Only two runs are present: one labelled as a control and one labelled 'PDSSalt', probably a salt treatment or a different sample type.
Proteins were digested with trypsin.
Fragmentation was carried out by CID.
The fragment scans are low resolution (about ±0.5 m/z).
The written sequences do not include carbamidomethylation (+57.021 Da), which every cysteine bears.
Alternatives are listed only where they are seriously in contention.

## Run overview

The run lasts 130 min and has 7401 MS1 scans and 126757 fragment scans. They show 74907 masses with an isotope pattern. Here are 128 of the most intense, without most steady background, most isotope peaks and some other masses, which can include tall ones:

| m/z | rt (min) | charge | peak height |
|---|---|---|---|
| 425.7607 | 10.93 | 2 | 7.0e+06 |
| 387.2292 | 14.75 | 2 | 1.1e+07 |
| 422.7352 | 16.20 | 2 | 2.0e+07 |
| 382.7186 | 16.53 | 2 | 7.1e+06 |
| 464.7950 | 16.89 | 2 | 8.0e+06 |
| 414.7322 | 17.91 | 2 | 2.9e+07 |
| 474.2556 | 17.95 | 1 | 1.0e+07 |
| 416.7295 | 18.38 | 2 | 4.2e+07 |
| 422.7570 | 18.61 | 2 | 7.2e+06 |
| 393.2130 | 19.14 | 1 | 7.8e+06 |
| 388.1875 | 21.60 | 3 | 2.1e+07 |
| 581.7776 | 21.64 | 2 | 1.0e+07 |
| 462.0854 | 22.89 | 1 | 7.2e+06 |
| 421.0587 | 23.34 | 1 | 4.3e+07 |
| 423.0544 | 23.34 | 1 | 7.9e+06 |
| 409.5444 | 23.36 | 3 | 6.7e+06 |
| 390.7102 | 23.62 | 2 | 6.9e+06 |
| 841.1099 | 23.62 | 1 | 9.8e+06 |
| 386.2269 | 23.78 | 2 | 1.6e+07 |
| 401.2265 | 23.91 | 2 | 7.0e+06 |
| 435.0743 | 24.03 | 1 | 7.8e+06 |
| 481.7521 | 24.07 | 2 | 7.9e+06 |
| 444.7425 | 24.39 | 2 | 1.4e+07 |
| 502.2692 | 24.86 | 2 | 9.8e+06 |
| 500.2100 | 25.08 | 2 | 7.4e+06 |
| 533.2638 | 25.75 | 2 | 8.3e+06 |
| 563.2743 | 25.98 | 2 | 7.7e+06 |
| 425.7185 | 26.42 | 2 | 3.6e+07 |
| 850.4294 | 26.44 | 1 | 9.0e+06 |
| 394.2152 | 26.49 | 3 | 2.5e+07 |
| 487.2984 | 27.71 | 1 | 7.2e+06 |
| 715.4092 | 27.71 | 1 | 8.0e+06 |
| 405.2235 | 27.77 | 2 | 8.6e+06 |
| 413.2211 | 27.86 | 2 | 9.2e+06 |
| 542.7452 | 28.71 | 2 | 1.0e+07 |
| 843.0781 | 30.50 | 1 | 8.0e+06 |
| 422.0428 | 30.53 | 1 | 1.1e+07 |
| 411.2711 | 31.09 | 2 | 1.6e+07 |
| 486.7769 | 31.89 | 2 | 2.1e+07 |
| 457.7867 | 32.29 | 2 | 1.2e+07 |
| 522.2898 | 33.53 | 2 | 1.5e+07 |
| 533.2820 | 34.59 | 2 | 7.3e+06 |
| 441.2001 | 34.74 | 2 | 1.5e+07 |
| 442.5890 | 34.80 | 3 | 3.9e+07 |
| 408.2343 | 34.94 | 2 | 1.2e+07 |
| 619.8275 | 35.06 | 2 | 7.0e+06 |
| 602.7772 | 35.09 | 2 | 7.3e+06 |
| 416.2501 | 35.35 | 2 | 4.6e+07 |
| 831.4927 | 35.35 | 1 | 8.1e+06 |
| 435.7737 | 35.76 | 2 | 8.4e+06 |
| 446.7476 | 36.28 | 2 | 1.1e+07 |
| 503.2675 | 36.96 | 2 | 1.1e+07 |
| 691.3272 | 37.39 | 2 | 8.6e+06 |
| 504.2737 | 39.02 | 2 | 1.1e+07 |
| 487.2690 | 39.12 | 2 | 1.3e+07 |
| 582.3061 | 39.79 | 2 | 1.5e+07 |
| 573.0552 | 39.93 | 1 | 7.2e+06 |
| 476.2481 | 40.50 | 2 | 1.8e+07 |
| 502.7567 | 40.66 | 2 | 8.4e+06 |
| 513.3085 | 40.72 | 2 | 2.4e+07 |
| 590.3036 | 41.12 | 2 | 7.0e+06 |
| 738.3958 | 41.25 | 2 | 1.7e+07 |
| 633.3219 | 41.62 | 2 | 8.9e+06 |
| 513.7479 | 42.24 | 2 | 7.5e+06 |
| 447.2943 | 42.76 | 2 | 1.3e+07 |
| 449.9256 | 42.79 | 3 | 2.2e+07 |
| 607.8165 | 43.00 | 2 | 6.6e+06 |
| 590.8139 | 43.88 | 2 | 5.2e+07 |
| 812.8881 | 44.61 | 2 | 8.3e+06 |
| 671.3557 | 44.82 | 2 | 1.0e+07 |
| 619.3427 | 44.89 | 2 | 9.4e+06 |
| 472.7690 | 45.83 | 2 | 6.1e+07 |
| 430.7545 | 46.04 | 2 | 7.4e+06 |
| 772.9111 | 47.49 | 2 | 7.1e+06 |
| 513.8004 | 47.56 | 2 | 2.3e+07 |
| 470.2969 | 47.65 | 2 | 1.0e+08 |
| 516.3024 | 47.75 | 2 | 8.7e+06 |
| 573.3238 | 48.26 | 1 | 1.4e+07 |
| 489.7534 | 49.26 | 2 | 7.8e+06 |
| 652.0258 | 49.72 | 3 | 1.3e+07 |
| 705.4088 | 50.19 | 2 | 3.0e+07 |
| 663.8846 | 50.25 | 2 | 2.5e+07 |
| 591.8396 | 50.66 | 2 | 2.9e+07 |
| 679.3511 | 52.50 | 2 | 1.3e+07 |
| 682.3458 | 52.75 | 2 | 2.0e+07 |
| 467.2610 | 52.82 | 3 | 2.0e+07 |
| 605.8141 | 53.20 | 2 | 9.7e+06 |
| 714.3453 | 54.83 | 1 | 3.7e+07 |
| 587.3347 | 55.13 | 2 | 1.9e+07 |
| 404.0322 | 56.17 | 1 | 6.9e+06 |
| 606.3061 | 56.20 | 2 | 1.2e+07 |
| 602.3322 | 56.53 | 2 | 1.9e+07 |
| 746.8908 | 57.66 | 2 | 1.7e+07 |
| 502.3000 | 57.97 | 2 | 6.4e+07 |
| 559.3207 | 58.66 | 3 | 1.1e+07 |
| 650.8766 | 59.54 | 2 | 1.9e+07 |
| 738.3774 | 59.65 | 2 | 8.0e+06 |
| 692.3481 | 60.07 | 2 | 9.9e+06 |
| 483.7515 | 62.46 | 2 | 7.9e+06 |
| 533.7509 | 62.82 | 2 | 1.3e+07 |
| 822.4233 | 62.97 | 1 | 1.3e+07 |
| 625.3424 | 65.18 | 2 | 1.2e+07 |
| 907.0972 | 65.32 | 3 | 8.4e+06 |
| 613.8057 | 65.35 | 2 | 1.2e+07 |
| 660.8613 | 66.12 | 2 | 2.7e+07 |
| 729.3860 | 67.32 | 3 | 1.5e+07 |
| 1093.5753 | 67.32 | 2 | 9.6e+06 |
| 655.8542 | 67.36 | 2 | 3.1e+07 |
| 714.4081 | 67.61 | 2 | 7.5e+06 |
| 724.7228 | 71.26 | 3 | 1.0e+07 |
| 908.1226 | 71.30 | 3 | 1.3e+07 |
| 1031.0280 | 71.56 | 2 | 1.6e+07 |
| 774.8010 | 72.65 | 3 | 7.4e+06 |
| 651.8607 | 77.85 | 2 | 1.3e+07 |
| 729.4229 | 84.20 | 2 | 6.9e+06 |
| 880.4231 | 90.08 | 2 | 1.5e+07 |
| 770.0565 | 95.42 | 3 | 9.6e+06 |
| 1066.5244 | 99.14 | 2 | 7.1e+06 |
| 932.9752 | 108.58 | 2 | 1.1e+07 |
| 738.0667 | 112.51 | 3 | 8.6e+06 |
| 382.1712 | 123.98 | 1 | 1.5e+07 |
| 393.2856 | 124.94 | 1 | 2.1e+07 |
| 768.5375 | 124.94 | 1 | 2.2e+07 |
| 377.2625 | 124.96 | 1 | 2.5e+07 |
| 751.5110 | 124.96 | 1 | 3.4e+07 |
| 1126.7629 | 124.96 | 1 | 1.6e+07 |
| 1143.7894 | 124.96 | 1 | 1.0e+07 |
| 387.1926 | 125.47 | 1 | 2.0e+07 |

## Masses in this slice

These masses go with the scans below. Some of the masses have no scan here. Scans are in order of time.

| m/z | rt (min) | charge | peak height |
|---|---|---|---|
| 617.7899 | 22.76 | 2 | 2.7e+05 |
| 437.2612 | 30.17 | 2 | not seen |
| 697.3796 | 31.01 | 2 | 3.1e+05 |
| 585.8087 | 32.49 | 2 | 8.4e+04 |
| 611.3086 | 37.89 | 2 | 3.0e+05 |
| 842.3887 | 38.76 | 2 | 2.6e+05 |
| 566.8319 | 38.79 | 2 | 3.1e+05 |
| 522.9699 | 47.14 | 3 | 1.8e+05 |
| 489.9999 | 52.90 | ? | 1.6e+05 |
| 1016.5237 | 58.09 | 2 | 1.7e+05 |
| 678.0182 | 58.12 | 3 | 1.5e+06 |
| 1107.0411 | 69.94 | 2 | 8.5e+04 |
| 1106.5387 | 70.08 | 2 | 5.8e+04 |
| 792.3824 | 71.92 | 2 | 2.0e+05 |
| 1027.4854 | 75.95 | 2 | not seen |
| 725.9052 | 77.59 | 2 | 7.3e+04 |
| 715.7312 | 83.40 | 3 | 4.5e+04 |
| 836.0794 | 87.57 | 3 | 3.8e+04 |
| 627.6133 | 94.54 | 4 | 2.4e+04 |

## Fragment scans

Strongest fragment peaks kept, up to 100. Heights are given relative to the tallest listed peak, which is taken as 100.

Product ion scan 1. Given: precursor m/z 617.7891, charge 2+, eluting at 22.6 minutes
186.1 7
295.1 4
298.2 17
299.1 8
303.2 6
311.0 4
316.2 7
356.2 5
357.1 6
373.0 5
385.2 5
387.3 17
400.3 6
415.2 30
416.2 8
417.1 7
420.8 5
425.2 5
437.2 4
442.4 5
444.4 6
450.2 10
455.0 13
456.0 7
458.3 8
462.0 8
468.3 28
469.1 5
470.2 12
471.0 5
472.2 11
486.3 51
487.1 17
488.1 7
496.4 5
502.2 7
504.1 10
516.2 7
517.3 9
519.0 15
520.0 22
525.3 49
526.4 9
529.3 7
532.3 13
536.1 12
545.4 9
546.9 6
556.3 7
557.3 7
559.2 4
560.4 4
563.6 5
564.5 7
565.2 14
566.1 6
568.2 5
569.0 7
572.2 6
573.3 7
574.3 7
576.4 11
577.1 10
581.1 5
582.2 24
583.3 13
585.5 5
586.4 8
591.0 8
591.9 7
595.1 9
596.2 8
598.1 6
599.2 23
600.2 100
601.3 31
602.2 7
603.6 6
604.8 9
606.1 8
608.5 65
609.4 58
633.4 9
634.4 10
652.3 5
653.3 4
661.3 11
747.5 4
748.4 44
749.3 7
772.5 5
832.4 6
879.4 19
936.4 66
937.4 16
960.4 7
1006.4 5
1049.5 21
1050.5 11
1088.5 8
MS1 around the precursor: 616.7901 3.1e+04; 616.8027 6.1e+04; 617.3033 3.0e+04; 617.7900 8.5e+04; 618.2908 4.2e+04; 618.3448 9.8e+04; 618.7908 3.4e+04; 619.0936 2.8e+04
Annotation: 532.3 (y4), 661.3 (y5 +E), 748.4 (y6 +S), 879.4 (y7 +M), 936.4 (y8 +G), 1049.5 (y9 +L), 525.3 (y9 2+), 186.1 (b2 +GQ), 356.2 (b4 +LG), 574.3 (b6 +MS), 832.4 (b8 +EE), 960.4 (b9 +Q), 1088.5 (b10 +Q), 385.2 (y3-H2O), 470.2 (b5-NH3), 556.3 (b6-H2O), 608.5 (parent-H2O 2+), 471.0 (b5-NH3 iso1), 749.3 (y6 iso1), 937.4 (y8 iso1), 1050.5 (y9 iso1)
Assignment: GQLGMSEEQQK (high)

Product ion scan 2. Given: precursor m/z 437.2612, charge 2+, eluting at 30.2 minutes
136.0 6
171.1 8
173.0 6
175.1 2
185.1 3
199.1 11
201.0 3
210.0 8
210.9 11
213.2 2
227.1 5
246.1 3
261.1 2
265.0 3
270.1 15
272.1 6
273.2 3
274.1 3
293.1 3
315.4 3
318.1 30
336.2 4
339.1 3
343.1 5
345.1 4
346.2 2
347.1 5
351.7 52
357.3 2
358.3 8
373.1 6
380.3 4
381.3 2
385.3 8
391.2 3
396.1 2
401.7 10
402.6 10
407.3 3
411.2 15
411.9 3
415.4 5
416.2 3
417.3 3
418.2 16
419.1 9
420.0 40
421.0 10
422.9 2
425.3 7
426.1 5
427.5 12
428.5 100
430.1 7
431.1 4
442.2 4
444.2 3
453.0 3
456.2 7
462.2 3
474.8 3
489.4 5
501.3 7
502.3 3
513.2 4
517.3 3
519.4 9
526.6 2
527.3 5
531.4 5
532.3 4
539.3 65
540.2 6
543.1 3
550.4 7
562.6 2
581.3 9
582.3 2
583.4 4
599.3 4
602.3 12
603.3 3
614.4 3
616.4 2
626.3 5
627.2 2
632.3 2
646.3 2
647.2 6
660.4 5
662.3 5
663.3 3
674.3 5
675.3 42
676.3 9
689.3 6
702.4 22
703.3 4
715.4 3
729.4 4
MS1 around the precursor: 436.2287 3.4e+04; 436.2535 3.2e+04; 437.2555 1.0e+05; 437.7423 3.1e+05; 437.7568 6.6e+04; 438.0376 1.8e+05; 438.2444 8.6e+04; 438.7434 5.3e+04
Annotation: 175.1 (y1 +R), 246.1 (y2 +A), 347.1 (y3 +T), 418.2 (y4 +A), 210.0 (y4 2+), 531.4 (y5 +L), 602.3 (y6 +A), 715.4 (y7 +I), 358.3 (y7 2+), 272.1 (b3 +SAI), 343.1 (b4 +A), 456.2 (b5 +L), 527.3 (b6 +A), 428.5 (parent-H2O 2+), 603.3 (y6 iso1)
Assignment: SAIALATAR (high)

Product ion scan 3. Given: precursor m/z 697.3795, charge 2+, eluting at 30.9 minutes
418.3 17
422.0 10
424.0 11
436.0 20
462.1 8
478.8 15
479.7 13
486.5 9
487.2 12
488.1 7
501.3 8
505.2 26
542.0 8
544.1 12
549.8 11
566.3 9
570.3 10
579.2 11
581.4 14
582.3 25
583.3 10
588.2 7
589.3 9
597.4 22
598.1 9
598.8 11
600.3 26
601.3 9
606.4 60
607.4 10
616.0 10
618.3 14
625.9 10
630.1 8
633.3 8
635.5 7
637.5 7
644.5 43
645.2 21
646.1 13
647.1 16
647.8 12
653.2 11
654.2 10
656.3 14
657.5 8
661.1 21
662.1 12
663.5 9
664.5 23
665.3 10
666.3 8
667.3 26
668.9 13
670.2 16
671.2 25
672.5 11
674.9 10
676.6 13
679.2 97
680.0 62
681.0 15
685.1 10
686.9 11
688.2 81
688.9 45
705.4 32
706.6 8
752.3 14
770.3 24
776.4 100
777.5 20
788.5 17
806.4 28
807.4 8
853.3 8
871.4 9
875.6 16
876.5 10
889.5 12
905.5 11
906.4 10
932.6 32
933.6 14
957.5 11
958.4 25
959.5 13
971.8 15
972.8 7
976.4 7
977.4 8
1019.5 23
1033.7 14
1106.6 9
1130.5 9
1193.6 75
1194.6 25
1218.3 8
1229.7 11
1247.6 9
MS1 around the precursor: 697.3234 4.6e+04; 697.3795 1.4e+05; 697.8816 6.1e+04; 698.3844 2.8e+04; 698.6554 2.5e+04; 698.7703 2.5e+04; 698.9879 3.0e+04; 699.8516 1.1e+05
Annotation: 418.3 (y4), 505.2 (y5 +S), 606.4 (y6 +T), 705.4 (y7 +V), 776.4 (y8 +A), 875.6 (y9 +V), 932.6 (y10 +G), 1019.5 (y11 +S), 1106.6 (y12 +S), 1193.6 (y13 +S), 462.1 (b5), 618.3 (b7 +GV), 788.5 (b9 +AV), 889.5 (b10 +T), 976.4 (b11 +S), 1247.6 (b14 +TAV), 589.3 (y6-NH3), 600.3 (b7-H2O), 871.4 (b10-H2O), 958.4 (b11-H2O), 688.2 (parent-H2O 2+), 601.3 (b7-H2O iso1), 607.4 (y6 iso1), 706.6 (y7 iso1), 777.5 (y8 iso1), 876.5 (y9 iso1), 933.6 (y10 iso1), 959.5 (b11-H2O iso1), 1194.6 (y13 iso1)
Assignment: TVSSSGVAVTSTAVK (high)

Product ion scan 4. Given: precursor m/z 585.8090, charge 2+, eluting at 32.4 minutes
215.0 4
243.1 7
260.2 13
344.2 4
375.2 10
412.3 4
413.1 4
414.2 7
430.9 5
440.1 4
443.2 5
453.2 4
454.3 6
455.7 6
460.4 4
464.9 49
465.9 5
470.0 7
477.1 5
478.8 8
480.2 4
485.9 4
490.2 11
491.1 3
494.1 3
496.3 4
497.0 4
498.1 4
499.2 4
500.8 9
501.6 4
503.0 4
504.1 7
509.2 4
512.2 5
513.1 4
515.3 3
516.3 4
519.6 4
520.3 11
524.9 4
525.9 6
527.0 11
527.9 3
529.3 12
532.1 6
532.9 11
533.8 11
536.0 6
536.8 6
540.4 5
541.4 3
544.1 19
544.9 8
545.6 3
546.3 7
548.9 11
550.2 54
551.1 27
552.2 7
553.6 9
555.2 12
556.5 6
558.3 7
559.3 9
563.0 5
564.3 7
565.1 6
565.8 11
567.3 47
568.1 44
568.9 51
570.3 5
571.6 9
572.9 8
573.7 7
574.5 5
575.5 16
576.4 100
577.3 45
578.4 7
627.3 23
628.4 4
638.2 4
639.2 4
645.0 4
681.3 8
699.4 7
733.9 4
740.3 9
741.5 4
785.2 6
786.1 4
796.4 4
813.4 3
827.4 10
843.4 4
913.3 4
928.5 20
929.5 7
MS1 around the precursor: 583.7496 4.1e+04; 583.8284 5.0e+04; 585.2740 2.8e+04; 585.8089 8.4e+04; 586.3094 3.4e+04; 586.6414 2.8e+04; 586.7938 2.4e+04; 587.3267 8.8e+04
Annotation: 375.2 (y3 +LSR), 490.2 (y4 +D), 627.3 (y5 +H), 740.3 (y6 +L), 827.4 (y7 +S), 928.5 (y8 +T), 464.9 (y8 2+), 529.3 (y9 2+ +E), 243.1 (b2 +LE), 344.2 (b3 +T), 681.3 (b6 +SLH), 796.4 (b7 +D), 520.3 (y9-H2O 2+), 576.4 (parent-H2O 2+), 491.1 (y4 iso1), 628.4 (y5 iso1), 741.5 (y6 iso1), 929.5 (y8 iso1)
Assignment: LETSLHDLSR (high)

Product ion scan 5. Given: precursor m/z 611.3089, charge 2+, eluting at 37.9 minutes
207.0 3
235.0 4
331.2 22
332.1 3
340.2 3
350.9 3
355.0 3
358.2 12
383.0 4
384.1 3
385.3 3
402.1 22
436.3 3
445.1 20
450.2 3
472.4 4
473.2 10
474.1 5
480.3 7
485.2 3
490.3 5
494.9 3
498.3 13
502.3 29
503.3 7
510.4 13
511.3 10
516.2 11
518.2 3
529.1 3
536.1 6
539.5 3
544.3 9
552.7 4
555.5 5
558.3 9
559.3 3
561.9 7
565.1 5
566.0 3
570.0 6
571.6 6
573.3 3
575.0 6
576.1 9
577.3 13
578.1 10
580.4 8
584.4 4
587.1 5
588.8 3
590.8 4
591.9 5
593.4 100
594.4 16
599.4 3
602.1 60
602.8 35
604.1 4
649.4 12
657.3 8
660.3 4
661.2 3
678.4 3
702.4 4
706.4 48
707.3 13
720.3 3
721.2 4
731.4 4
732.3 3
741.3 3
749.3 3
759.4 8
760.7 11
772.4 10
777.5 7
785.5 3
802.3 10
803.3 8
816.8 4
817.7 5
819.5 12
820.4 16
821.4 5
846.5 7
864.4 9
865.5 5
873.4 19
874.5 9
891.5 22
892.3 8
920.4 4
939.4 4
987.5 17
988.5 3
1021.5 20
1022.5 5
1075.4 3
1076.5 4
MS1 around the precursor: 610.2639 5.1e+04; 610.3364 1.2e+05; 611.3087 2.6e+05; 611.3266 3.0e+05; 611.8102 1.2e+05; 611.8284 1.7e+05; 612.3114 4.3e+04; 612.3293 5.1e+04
Annotation: 331.2 (y3 +PSK), 402.1 (y4 +A), 473.2 (y5 +A), 544.3 (y6 +A), 657.3 (y7 +L), 772.4 (y8 +D), 987.5 (y10 +NT), 235.0 (b2 +SF), 450.2 (b4 +NT), 565.1 (b5 +D), 678.4 (b6 +L), 749.3 (b7 +A), 820.4 (b8 +A), 891.5 (b9 +A), 988.5 (b10 +P), 1075.4 (b11 +S), 660.3 (b6-H2O), 731.4 (b7-H2O), 802.3 (b8-H2O), 873.4 (y9 or b9-H2O), 602.1 (parent-H2O 2+), 821.4 (b8 iso1), 892.3 (b9 iso1)
Assignment: SFNTDLAAAPSK (high)

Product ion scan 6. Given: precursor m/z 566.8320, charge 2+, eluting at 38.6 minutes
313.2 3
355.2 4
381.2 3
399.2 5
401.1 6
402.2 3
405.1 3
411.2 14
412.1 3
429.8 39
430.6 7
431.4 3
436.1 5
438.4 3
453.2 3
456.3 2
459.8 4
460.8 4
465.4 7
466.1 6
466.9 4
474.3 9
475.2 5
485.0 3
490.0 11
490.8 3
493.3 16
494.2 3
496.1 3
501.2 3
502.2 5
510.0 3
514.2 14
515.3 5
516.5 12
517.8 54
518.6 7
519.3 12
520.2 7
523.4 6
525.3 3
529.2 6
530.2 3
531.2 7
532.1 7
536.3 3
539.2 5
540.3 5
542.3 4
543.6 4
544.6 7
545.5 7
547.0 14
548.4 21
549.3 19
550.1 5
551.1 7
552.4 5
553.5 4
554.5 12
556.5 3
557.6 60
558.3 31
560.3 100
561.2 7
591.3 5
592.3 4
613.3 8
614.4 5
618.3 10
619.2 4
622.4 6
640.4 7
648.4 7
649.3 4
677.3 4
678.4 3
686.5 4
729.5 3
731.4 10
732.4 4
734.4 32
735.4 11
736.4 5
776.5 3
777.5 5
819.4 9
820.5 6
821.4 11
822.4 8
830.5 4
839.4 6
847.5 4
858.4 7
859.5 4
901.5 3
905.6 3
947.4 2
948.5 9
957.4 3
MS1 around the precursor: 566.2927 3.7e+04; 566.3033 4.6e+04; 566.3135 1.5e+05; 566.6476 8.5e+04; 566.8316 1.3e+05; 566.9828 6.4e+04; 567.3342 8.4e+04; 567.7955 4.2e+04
Annotation: 493.3 (y5), 734.4 (y8 +GLA), 847.5 (y9 +L), 948.5 (y10 +T), 399.2 (b4), 456.3 (b5 +G), 640.4 (b7 +LA), 381.2 (b4-H2O), 438.4 (b5-H2O), 557.6 (parent-H2O 2+), 494.2 (y5 iso1), 735.4 (y8 iso1)
Assignment: LATLGLAGSTTK (high)

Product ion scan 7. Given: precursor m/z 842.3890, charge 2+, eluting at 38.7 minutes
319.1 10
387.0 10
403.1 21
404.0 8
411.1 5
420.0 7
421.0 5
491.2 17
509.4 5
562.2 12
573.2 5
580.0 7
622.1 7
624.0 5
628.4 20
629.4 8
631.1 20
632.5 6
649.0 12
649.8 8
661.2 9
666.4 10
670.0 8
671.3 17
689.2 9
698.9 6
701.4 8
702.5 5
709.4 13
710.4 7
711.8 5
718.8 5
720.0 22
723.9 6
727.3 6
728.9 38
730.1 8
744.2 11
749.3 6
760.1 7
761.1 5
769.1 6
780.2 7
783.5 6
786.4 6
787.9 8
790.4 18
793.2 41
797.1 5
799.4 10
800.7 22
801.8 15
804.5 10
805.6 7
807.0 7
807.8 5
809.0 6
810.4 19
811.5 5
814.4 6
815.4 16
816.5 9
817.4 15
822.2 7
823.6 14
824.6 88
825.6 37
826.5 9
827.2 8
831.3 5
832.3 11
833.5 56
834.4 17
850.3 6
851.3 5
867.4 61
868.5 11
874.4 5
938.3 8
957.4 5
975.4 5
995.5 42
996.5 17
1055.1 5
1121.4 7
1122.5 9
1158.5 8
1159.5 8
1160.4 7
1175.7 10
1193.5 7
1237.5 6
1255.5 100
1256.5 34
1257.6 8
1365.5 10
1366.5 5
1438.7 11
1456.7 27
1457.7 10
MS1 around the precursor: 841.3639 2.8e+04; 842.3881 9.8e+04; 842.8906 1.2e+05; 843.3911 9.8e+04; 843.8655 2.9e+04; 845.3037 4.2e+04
Annotation: 319.1 (y3 +GSR), 491.2 (y5 +GD), 562.2 (y6 +A), 709.4 (y7 +F), 810.4 (y8 +T), 867.4 (y9 +G), 995.5 (y11 +GA), 1158.5 (y12 +Y), 580.0 (y12 2+), 1255.5 (y13 +P), 628.4 (y13 2+), 1456.7 (y16 +GGS), 728.9 (y16 2+), 793.2 (y17 2+ +Q), 689.2 (b7), 817.4 (b9 +GA), 874.4 (b10 +G), 975.4 (b11 +T), 1122.5 (b12 +F), 1193.5 (b13 +A), 1365.5 (b15 +GD), 850.3 (y9-NH3), 1438.7 (y16-H2O), 720.0 (y16-H2O 2+), 411.1 (b5-H2O), 509.4 (b6-NH3), 671.3 (b7-H2O), 799.4 (b9-H2O), 957.4 (b11-H2O), 1175.7 (b13-H2O), 833.5 (parent-H2O 2+), 710.4 (y7 iso1), 811.5 (y8 iso1), 868.5 (y9 iso1), 996.5 (y11 iso1), 1159.5 (y12 iso1), 1256.5 (y13 iso1), 1366.5 (b15 iso1), 1457.7 (y16 iso1)
Assignment: VQGGSPYGAGTFAGDGSR (high)

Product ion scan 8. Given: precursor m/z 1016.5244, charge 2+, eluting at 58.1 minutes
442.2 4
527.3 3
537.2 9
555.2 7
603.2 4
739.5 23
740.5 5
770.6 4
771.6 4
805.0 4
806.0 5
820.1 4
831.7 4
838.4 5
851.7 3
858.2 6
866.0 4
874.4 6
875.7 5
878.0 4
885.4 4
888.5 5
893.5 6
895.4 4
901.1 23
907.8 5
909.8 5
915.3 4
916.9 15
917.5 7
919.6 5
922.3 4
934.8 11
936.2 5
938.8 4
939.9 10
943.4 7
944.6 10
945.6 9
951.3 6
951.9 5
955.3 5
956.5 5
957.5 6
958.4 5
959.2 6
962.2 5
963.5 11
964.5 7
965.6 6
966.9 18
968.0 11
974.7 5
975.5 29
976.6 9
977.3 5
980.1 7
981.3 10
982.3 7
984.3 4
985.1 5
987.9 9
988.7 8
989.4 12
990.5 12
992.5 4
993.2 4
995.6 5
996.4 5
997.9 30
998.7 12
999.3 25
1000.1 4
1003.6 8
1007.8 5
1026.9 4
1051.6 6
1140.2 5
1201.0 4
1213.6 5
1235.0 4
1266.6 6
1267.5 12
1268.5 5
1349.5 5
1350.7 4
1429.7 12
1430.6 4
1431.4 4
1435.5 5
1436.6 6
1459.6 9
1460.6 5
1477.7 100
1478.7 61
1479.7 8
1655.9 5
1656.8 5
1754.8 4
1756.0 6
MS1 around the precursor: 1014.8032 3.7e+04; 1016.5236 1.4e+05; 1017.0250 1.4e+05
Annotation: 603.2 (y5), 888.5 (y7 +RE), 1051.6 (y8 +Y), 1267.5 (y10 +SE), 1477.7 (y12 +PL), 739.5 (y12 2+), 901.1 (y15 2+ +PLI), 944.6 (y16 2+ +S), 442.2 (b5), 555.2 (b6 +I), 981.3 (b10), 1429.7 (b13 +YRE), 1655.9 (b15 +PE), 1754.8 (b16 +V), 1459.6 (y12-H2O), 537.2 (b6-H2O), 963.5 (b10-H2O), 527.3 (a6), 964.5 (b10-H2O iso1), 982.3 (b10 iso1), 1268.5 (y10 iso1), 1430.6 (b13 iso1), 1478.7 (y12 iso1), 1656.8 (b15 iso1)
Assignment: SGSPLIPLSEYREPEVMK (high)

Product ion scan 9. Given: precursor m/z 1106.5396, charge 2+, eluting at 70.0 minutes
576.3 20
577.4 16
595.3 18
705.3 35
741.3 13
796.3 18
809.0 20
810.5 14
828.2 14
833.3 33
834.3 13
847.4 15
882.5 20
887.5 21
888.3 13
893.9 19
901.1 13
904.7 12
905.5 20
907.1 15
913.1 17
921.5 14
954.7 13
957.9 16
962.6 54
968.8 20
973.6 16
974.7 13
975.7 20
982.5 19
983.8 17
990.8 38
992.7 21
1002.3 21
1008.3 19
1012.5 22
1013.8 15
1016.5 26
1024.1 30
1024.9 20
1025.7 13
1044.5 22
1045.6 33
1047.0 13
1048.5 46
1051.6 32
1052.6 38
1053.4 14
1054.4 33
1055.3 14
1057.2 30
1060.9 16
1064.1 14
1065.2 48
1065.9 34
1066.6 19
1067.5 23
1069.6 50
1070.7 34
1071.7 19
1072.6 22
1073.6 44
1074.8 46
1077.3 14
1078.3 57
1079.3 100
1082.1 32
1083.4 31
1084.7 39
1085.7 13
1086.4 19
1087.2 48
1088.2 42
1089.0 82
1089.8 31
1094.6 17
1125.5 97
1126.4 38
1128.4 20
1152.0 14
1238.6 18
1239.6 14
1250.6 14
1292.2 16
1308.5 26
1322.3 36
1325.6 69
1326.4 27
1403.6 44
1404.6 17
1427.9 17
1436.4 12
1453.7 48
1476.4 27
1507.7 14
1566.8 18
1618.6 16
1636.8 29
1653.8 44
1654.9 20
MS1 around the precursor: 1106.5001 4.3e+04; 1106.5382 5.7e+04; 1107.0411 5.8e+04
Annotation: 576.3 (y6), 705.3 (y7 +E), 833.3 (y8 +Q), 962.6 (y9 +E), 1125.5 (y10 +Y), 1238.6 (y11 +I), 1325.6 (y12 +S), 1453.7 (y13 +Q), 1566.8 (y14 +L), 1653.8 (y15 +S), 887.5 (b8), 1250.6 (b11 +SIY), 1507.7 (b13 +EQ), 1636.8 (b14 +E), 741.3 (b7-H2O), 834.3 (y8 iso1), 888.3 (b8 iso1), 1126.4 (y10 iso1), 1239.6 (y11 iso1), 1326.4 (y12 iso1), 1654.9 (y15 iso1)
Assignment: SETLQSLQSIYEQESGGLSR (high)

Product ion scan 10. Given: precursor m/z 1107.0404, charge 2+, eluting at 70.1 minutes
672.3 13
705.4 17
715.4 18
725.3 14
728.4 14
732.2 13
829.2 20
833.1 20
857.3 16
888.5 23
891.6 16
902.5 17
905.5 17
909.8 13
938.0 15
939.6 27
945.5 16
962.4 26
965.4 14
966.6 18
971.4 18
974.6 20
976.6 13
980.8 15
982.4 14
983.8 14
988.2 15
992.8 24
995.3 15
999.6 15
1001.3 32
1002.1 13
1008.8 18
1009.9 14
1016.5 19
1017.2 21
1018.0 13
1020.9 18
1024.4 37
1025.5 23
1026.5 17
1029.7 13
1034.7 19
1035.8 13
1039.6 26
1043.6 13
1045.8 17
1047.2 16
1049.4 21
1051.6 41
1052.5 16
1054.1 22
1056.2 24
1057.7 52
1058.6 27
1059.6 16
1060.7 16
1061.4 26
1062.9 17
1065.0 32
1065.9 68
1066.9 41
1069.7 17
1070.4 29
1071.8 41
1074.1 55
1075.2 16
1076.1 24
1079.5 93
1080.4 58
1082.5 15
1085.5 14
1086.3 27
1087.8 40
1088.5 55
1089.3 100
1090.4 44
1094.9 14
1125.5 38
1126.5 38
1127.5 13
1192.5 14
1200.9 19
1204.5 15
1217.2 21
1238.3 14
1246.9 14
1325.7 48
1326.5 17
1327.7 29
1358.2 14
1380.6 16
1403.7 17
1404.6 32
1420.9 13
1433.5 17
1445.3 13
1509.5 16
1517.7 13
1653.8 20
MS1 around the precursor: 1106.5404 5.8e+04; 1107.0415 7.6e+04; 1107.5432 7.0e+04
Annotation: 705.4 (y7), 962.4 (y9 +EQ), 1125.5 (y10 +Y), 1325.7 (y12 +SI), 1653.8 (y15 +SLQ), 891.6 (y16 2+ +Q), 974.6 (b9), 1087.8 (b10 +I), 945.5 (y9-NH3), 1069.7 (b10-H2O), 1326.5 (y12 iso1)
Assignment: SETLQSLQSIYEQESGGLSR with an M+1 precursor (fairly high)

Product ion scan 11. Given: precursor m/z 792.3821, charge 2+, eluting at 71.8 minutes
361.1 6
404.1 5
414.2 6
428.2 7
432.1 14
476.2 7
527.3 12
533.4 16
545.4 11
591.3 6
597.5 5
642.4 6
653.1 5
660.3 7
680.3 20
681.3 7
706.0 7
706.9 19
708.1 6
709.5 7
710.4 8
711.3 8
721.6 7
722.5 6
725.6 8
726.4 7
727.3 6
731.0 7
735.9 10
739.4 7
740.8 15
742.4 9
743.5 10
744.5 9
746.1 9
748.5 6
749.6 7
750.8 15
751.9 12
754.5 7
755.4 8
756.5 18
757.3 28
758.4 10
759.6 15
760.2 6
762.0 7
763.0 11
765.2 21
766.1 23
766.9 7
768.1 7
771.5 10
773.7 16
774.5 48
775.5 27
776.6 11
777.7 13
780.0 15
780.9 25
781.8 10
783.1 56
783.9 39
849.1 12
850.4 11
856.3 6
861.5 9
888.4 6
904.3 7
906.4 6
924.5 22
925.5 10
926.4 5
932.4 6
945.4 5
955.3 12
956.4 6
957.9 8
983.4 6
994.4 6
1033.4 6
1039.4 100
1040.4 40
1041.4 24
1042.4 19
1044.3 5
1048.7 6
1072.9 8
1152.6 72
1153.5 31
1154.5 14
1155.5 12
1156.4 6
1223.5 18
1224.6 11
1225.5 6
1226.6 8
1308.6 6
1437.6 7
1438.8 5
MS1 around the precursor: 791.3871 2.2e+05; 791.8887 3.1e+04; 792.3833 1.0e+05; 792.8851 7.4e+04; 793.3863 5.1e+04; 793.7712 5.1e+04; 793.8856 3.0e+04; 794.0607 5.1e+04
Annotation: -
Assignment: not identified

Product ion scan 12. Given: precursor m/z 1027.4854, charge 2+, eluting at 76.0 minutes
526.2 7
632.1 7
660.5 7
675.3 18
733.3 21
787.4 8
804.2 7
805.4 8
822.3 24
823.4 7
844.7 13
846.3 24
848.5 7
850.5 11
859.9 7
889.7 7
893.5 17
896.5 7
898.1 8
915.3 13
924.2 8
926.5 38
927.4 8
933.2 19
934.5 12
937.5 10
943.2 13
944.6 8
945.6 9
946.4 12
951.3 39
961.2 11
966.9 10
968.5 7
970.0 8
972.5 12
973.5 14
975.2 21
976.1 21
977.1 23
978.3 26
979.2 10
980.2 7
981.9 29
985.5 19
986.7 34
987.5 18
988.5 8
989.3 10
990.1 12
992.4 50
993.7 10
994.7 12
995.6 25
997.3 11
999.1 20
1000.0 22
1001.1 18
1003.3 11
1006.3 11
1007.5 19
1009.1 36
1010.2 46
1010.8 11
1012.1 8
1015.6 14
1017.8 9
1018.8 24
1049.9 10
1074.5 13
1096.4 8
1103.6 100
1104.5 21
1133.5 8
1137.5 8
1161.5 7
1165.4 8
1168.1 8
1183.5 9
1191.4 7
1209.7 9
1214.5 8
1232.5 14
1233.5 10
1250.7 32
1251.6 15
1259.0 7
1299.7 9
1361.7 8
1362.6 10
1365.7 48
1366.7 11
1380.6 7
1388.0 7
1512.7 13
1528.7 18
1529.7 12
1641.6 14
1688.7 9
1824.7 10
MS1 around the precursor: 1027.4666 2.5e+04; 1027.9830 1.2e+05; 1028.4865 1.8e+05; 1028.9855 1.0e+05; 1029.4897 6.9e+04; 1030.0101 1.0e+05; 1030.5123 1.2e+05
Annotation: 675.3 (y6), 822.3 (y7 +F), 893.5 (y8 +A), 1103.6 (y10 +PL), 1250.7 (y11 +F), 1365.7 (y12 +D), 1528.7 (y13 +Y), 1688.7 (y14 +C), 926.5 (y15 2+ +Y), 977.1 (y16 2+ +T), 526.2 (b4), 804.2 (b6 +YD), 951.3 (b7 +F), 1161.5 (b9 +PL), 1232.5 (b10 +A), 805.4 (y7-NH3), 933.2 (b7-H2O), 1214.5 (b10-H2O), 1133.5 (a9), 823.4 (y7 iso1), 1104.5 (y10 iso1), 1233.5 (b10 iso1), 1251.6 (y11 iso1), 1366.7 (y12 iso1), 1529.7 (y13 iso1)
Assignment: TTYCYDFPLAFETAVQK (high)

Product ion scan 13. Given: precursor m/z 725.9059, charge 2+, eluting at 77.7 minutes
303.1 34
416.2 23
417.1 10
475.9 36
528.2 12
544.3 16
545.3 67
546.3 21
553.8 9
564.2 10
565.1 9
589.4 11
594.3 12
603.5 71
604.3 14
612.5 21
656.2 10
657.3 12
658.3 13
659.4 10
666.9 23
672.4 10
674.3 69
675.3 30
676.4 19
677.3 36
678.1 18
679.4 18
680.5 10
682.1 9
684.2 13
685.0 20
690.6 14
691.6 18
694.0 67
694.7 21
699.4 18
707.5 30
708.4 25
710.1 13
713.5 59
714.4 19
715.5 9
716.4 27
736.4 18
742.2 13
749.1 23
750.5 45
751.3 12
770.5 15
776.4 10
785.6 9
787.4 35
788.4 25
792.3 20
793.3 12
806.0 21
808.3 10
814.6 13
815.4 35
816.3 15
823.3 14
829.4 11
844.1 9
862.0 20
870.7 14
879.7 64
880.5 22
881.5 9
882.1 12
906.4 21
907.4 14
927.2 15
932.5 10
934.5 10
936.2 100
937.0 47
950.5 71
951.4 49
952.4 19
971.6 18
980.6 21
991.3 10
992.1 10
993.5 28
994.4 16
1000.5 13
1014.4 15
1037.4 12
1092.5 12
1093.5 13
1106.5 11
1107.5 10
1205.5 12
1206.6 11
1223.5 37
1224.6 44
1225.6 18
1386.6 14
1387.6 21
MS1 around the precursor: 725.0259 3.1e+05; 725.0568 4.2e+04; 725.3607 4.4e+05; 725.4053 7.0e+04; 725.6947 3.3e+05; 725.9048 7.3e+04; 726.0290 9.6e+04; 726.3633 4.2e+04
Annotation: 589.4 (y5), 736.4 (y6 +F), 906.4 (y8 +GL), 993.5 (y9 +S), 1092.5 (y10 +V), 1223.5 (y11 +M), 612.5 (y11 2+), 544.3 (b5), 716.4 (parent-H2O 2+), 907.4 (y8 iso1), 994.4 (y9 iso1)
Assignment: IIMVSGLFDEVVK with an M+1 precursor (low)

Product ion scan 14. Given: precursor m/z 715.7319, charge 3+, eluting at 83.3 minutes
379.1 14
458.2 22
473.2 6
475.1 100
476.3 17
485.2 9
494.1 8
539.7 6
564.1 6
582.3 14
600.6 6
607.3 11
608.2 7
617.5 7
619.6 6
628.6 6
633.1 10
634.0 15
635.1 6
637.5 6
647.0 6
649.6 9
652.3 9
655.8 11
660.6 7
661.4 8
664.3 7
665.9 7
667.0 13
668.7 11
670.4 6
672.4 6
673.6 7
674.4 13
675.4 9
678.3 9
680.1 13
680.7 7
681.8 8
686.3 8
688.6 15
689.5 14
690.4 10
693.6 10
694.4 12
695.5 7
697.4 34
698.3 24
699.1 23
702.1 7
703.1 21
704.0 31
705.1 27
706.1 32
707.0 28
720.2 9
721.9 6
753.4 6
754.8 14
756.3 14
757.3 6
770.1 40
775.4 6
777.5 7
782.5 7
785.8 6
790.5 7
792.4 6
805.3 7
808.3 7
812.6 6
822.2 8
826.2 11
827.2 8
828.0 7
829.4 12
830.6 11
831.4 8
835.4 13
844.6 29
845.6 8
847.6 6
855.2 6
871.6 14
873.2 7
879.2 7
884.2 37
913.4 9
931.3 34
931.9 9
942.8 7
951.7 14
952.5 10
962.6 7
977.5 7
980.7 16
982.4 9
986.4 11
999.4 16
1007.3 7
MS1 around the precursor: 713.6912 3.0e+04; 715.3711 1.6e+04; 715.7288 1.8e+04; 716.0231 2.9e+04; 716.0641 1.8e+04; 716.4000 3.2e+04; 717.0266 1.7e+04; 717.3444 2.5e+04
Annotation: 379.1 (y3 +GFR), 494.1 (y4 +D), 607.3 (y5 +I), 706.1 (y6 +V), 835.4 (y7 +E), 982.4 (y8 +F), 931.3 (y17 2+), 980.7 (y18 2+ +V), 582.3 (b12 2+), 770.1 (b15 2+ +FEV), 884.2 (b17 2+ +ID), 986.4 (b19 2+ +GF)
Assignment: NAVGLVRPVSVAFEVIDGFR (high)

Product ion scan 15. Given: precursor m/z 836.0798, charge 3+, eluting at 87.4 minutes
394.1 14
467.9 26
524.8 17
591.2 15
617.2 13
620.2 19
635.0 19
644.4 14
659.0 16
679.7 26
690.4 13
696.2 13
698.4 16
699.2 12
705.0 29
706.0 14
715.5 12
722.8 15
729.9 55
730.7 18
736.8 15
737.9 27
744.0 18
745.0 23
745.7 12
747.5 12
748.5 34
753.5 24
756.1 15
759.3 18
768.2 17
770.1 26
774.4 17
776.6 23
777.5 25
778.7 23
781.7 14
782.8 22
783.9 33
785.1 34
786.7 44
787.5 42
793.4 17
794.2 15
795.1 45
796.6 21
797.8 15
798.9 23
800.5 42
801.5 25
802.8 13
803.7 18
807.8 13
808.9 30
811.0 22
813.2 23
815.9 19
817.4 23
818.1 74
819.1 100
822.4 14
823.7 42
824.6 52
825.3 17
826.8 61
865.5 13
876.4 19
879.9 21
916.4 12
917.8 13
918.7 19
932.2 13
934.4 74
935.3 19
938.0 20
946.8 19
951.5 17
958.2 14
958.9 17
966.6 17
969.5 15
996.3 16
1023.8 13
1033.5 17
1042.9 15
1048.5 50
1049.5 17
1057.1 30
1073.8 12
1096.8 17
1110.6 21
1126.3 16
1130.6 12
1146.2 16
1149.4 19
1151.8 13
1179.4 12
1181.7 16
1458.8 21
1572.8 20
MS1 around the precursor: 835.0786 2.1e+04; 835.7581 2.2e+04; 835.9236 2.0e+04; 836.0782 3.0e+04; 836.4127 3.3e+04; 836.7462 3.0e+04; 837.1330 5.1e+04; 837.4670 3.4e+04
Annotation: 591.2 (y5), 690.4 (y6 +V), 934.4 (y8 +PF), 1048.5 (y9 +N), 679.7 (y12 2+ +PNV), 795.1 (y14 2+ +DD), 879.9 (y16 2+ +GL), 1057.1 (y20 2+), 394.1 (b3 +FVF), 748.5 (b7), 918.7 (b9 +GL), 1033.5 (b10 +D), 1458.8 (b14), 729.9 (b14 2+), 1572.8 (b15 +N), 786.7 (b15 2+), 617.2 (b6-H2O), 935.3 (y8 iso1), 1049.5 (y9 iso1)
Assignment: FVFPGSLGLDDPNVNPFVTDEAR (high)

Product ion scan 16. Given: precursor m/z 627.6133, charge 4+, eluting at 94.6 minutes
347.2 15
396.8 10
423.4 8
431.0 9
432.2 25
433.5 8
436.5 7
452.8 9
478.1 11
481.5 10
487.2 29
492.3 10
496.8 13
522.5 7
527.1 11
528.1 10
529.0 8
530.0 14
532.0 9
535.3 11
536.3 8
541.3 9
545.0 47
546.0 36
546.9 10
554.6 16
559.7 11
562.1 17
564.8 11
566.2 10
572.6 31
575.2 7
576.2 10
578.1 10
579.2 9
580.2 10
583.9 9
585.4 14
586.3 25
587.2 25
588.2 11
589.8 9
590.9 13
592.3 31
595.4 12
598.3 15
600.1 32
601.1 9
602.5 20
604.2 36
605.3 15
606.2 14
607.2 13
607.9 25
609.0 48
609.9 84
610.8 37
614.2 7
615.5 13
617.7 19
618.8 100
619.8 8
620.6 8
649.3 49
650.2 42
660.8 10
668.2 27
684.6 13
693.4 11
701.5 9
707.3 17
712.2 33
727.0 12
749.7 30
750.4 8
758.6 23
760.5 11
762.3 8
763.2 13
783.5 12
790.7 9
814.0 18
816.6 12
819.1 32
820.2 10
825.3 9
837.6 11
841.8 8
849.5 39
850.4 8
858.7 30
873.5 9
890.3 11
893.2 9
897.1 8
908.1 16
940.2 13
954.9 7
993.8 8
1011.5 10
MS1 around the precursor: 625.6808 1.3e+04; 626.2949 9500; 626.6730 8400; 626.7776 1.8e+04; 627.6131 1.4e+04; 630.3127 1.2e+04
Annotation: 487.2 (y4), 600.1 (y5 +L), 701.5 (y6 +T), 436.5 (y8 2+ +LG), 858.7 (y16 2+), 908.1 (y17 2+ +V), 693.4 (b6), 783.5 (b14 2+), 819.1 (b15 2+ +A), 954.9 (b18 2+ +LGT), 580.2 (b5 or y11 2+), 758.6 (y14 2+ or y7), 601.1 (y5 iso1)
Assignment: QKPLLIVAEDLESEALGTLILNK (low); else QKPLLIVAEDLESEALGTLIINK (low)
The I/L forms fit the peaks equally well.

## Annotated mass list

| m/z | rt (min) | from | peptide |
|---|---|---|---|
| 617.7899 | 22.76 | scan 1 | GQLGMSEEQQK |
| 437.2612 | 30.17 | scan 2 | SAIALATAR |
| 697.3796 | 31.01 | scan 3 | TVSSSGVAVTSTAVK |
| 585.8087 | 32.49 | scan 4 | LETSLHDLSR |
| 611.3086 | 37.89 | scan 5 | SFNTDLAAAPSK |
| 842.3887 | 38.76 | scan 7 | VQGGSPYGAGTFAGDGSR |
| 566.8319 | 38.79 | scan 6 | LATLGLAGSTTK |
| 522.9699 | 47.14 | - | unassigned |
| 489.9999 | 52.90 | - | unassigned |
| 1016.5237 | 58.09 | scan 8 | SGSPLIPLSEYREPEVMK |
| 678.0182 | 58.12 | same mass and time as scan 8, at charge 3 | SGSPLIPLSEYREPEVMK |
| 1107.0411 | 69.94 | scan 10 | SETLQSLQSIYEQESGGLSR with an M+1 precursor |
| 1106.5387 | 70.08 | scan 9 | SETLQSLQSIYEQESGGLSR |
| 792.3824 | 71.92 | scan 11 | unassigned |
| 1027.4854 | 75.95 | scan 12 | TTYCYDFPLAFETAVQK |
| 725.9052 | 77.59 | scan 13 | IIMVSGLFDEVVK with an M+1 precursor (only a guess) |
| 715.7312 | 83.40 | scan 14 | NAVGLVRPVSVAFEVIDGFR |
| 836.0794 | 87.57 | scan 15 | FVFPGSLGLDDPNVNPFVTDEAR |
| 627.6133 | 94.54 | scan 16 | QKPLLIVAEDLESEALGTLILNK (I or L uncertain) |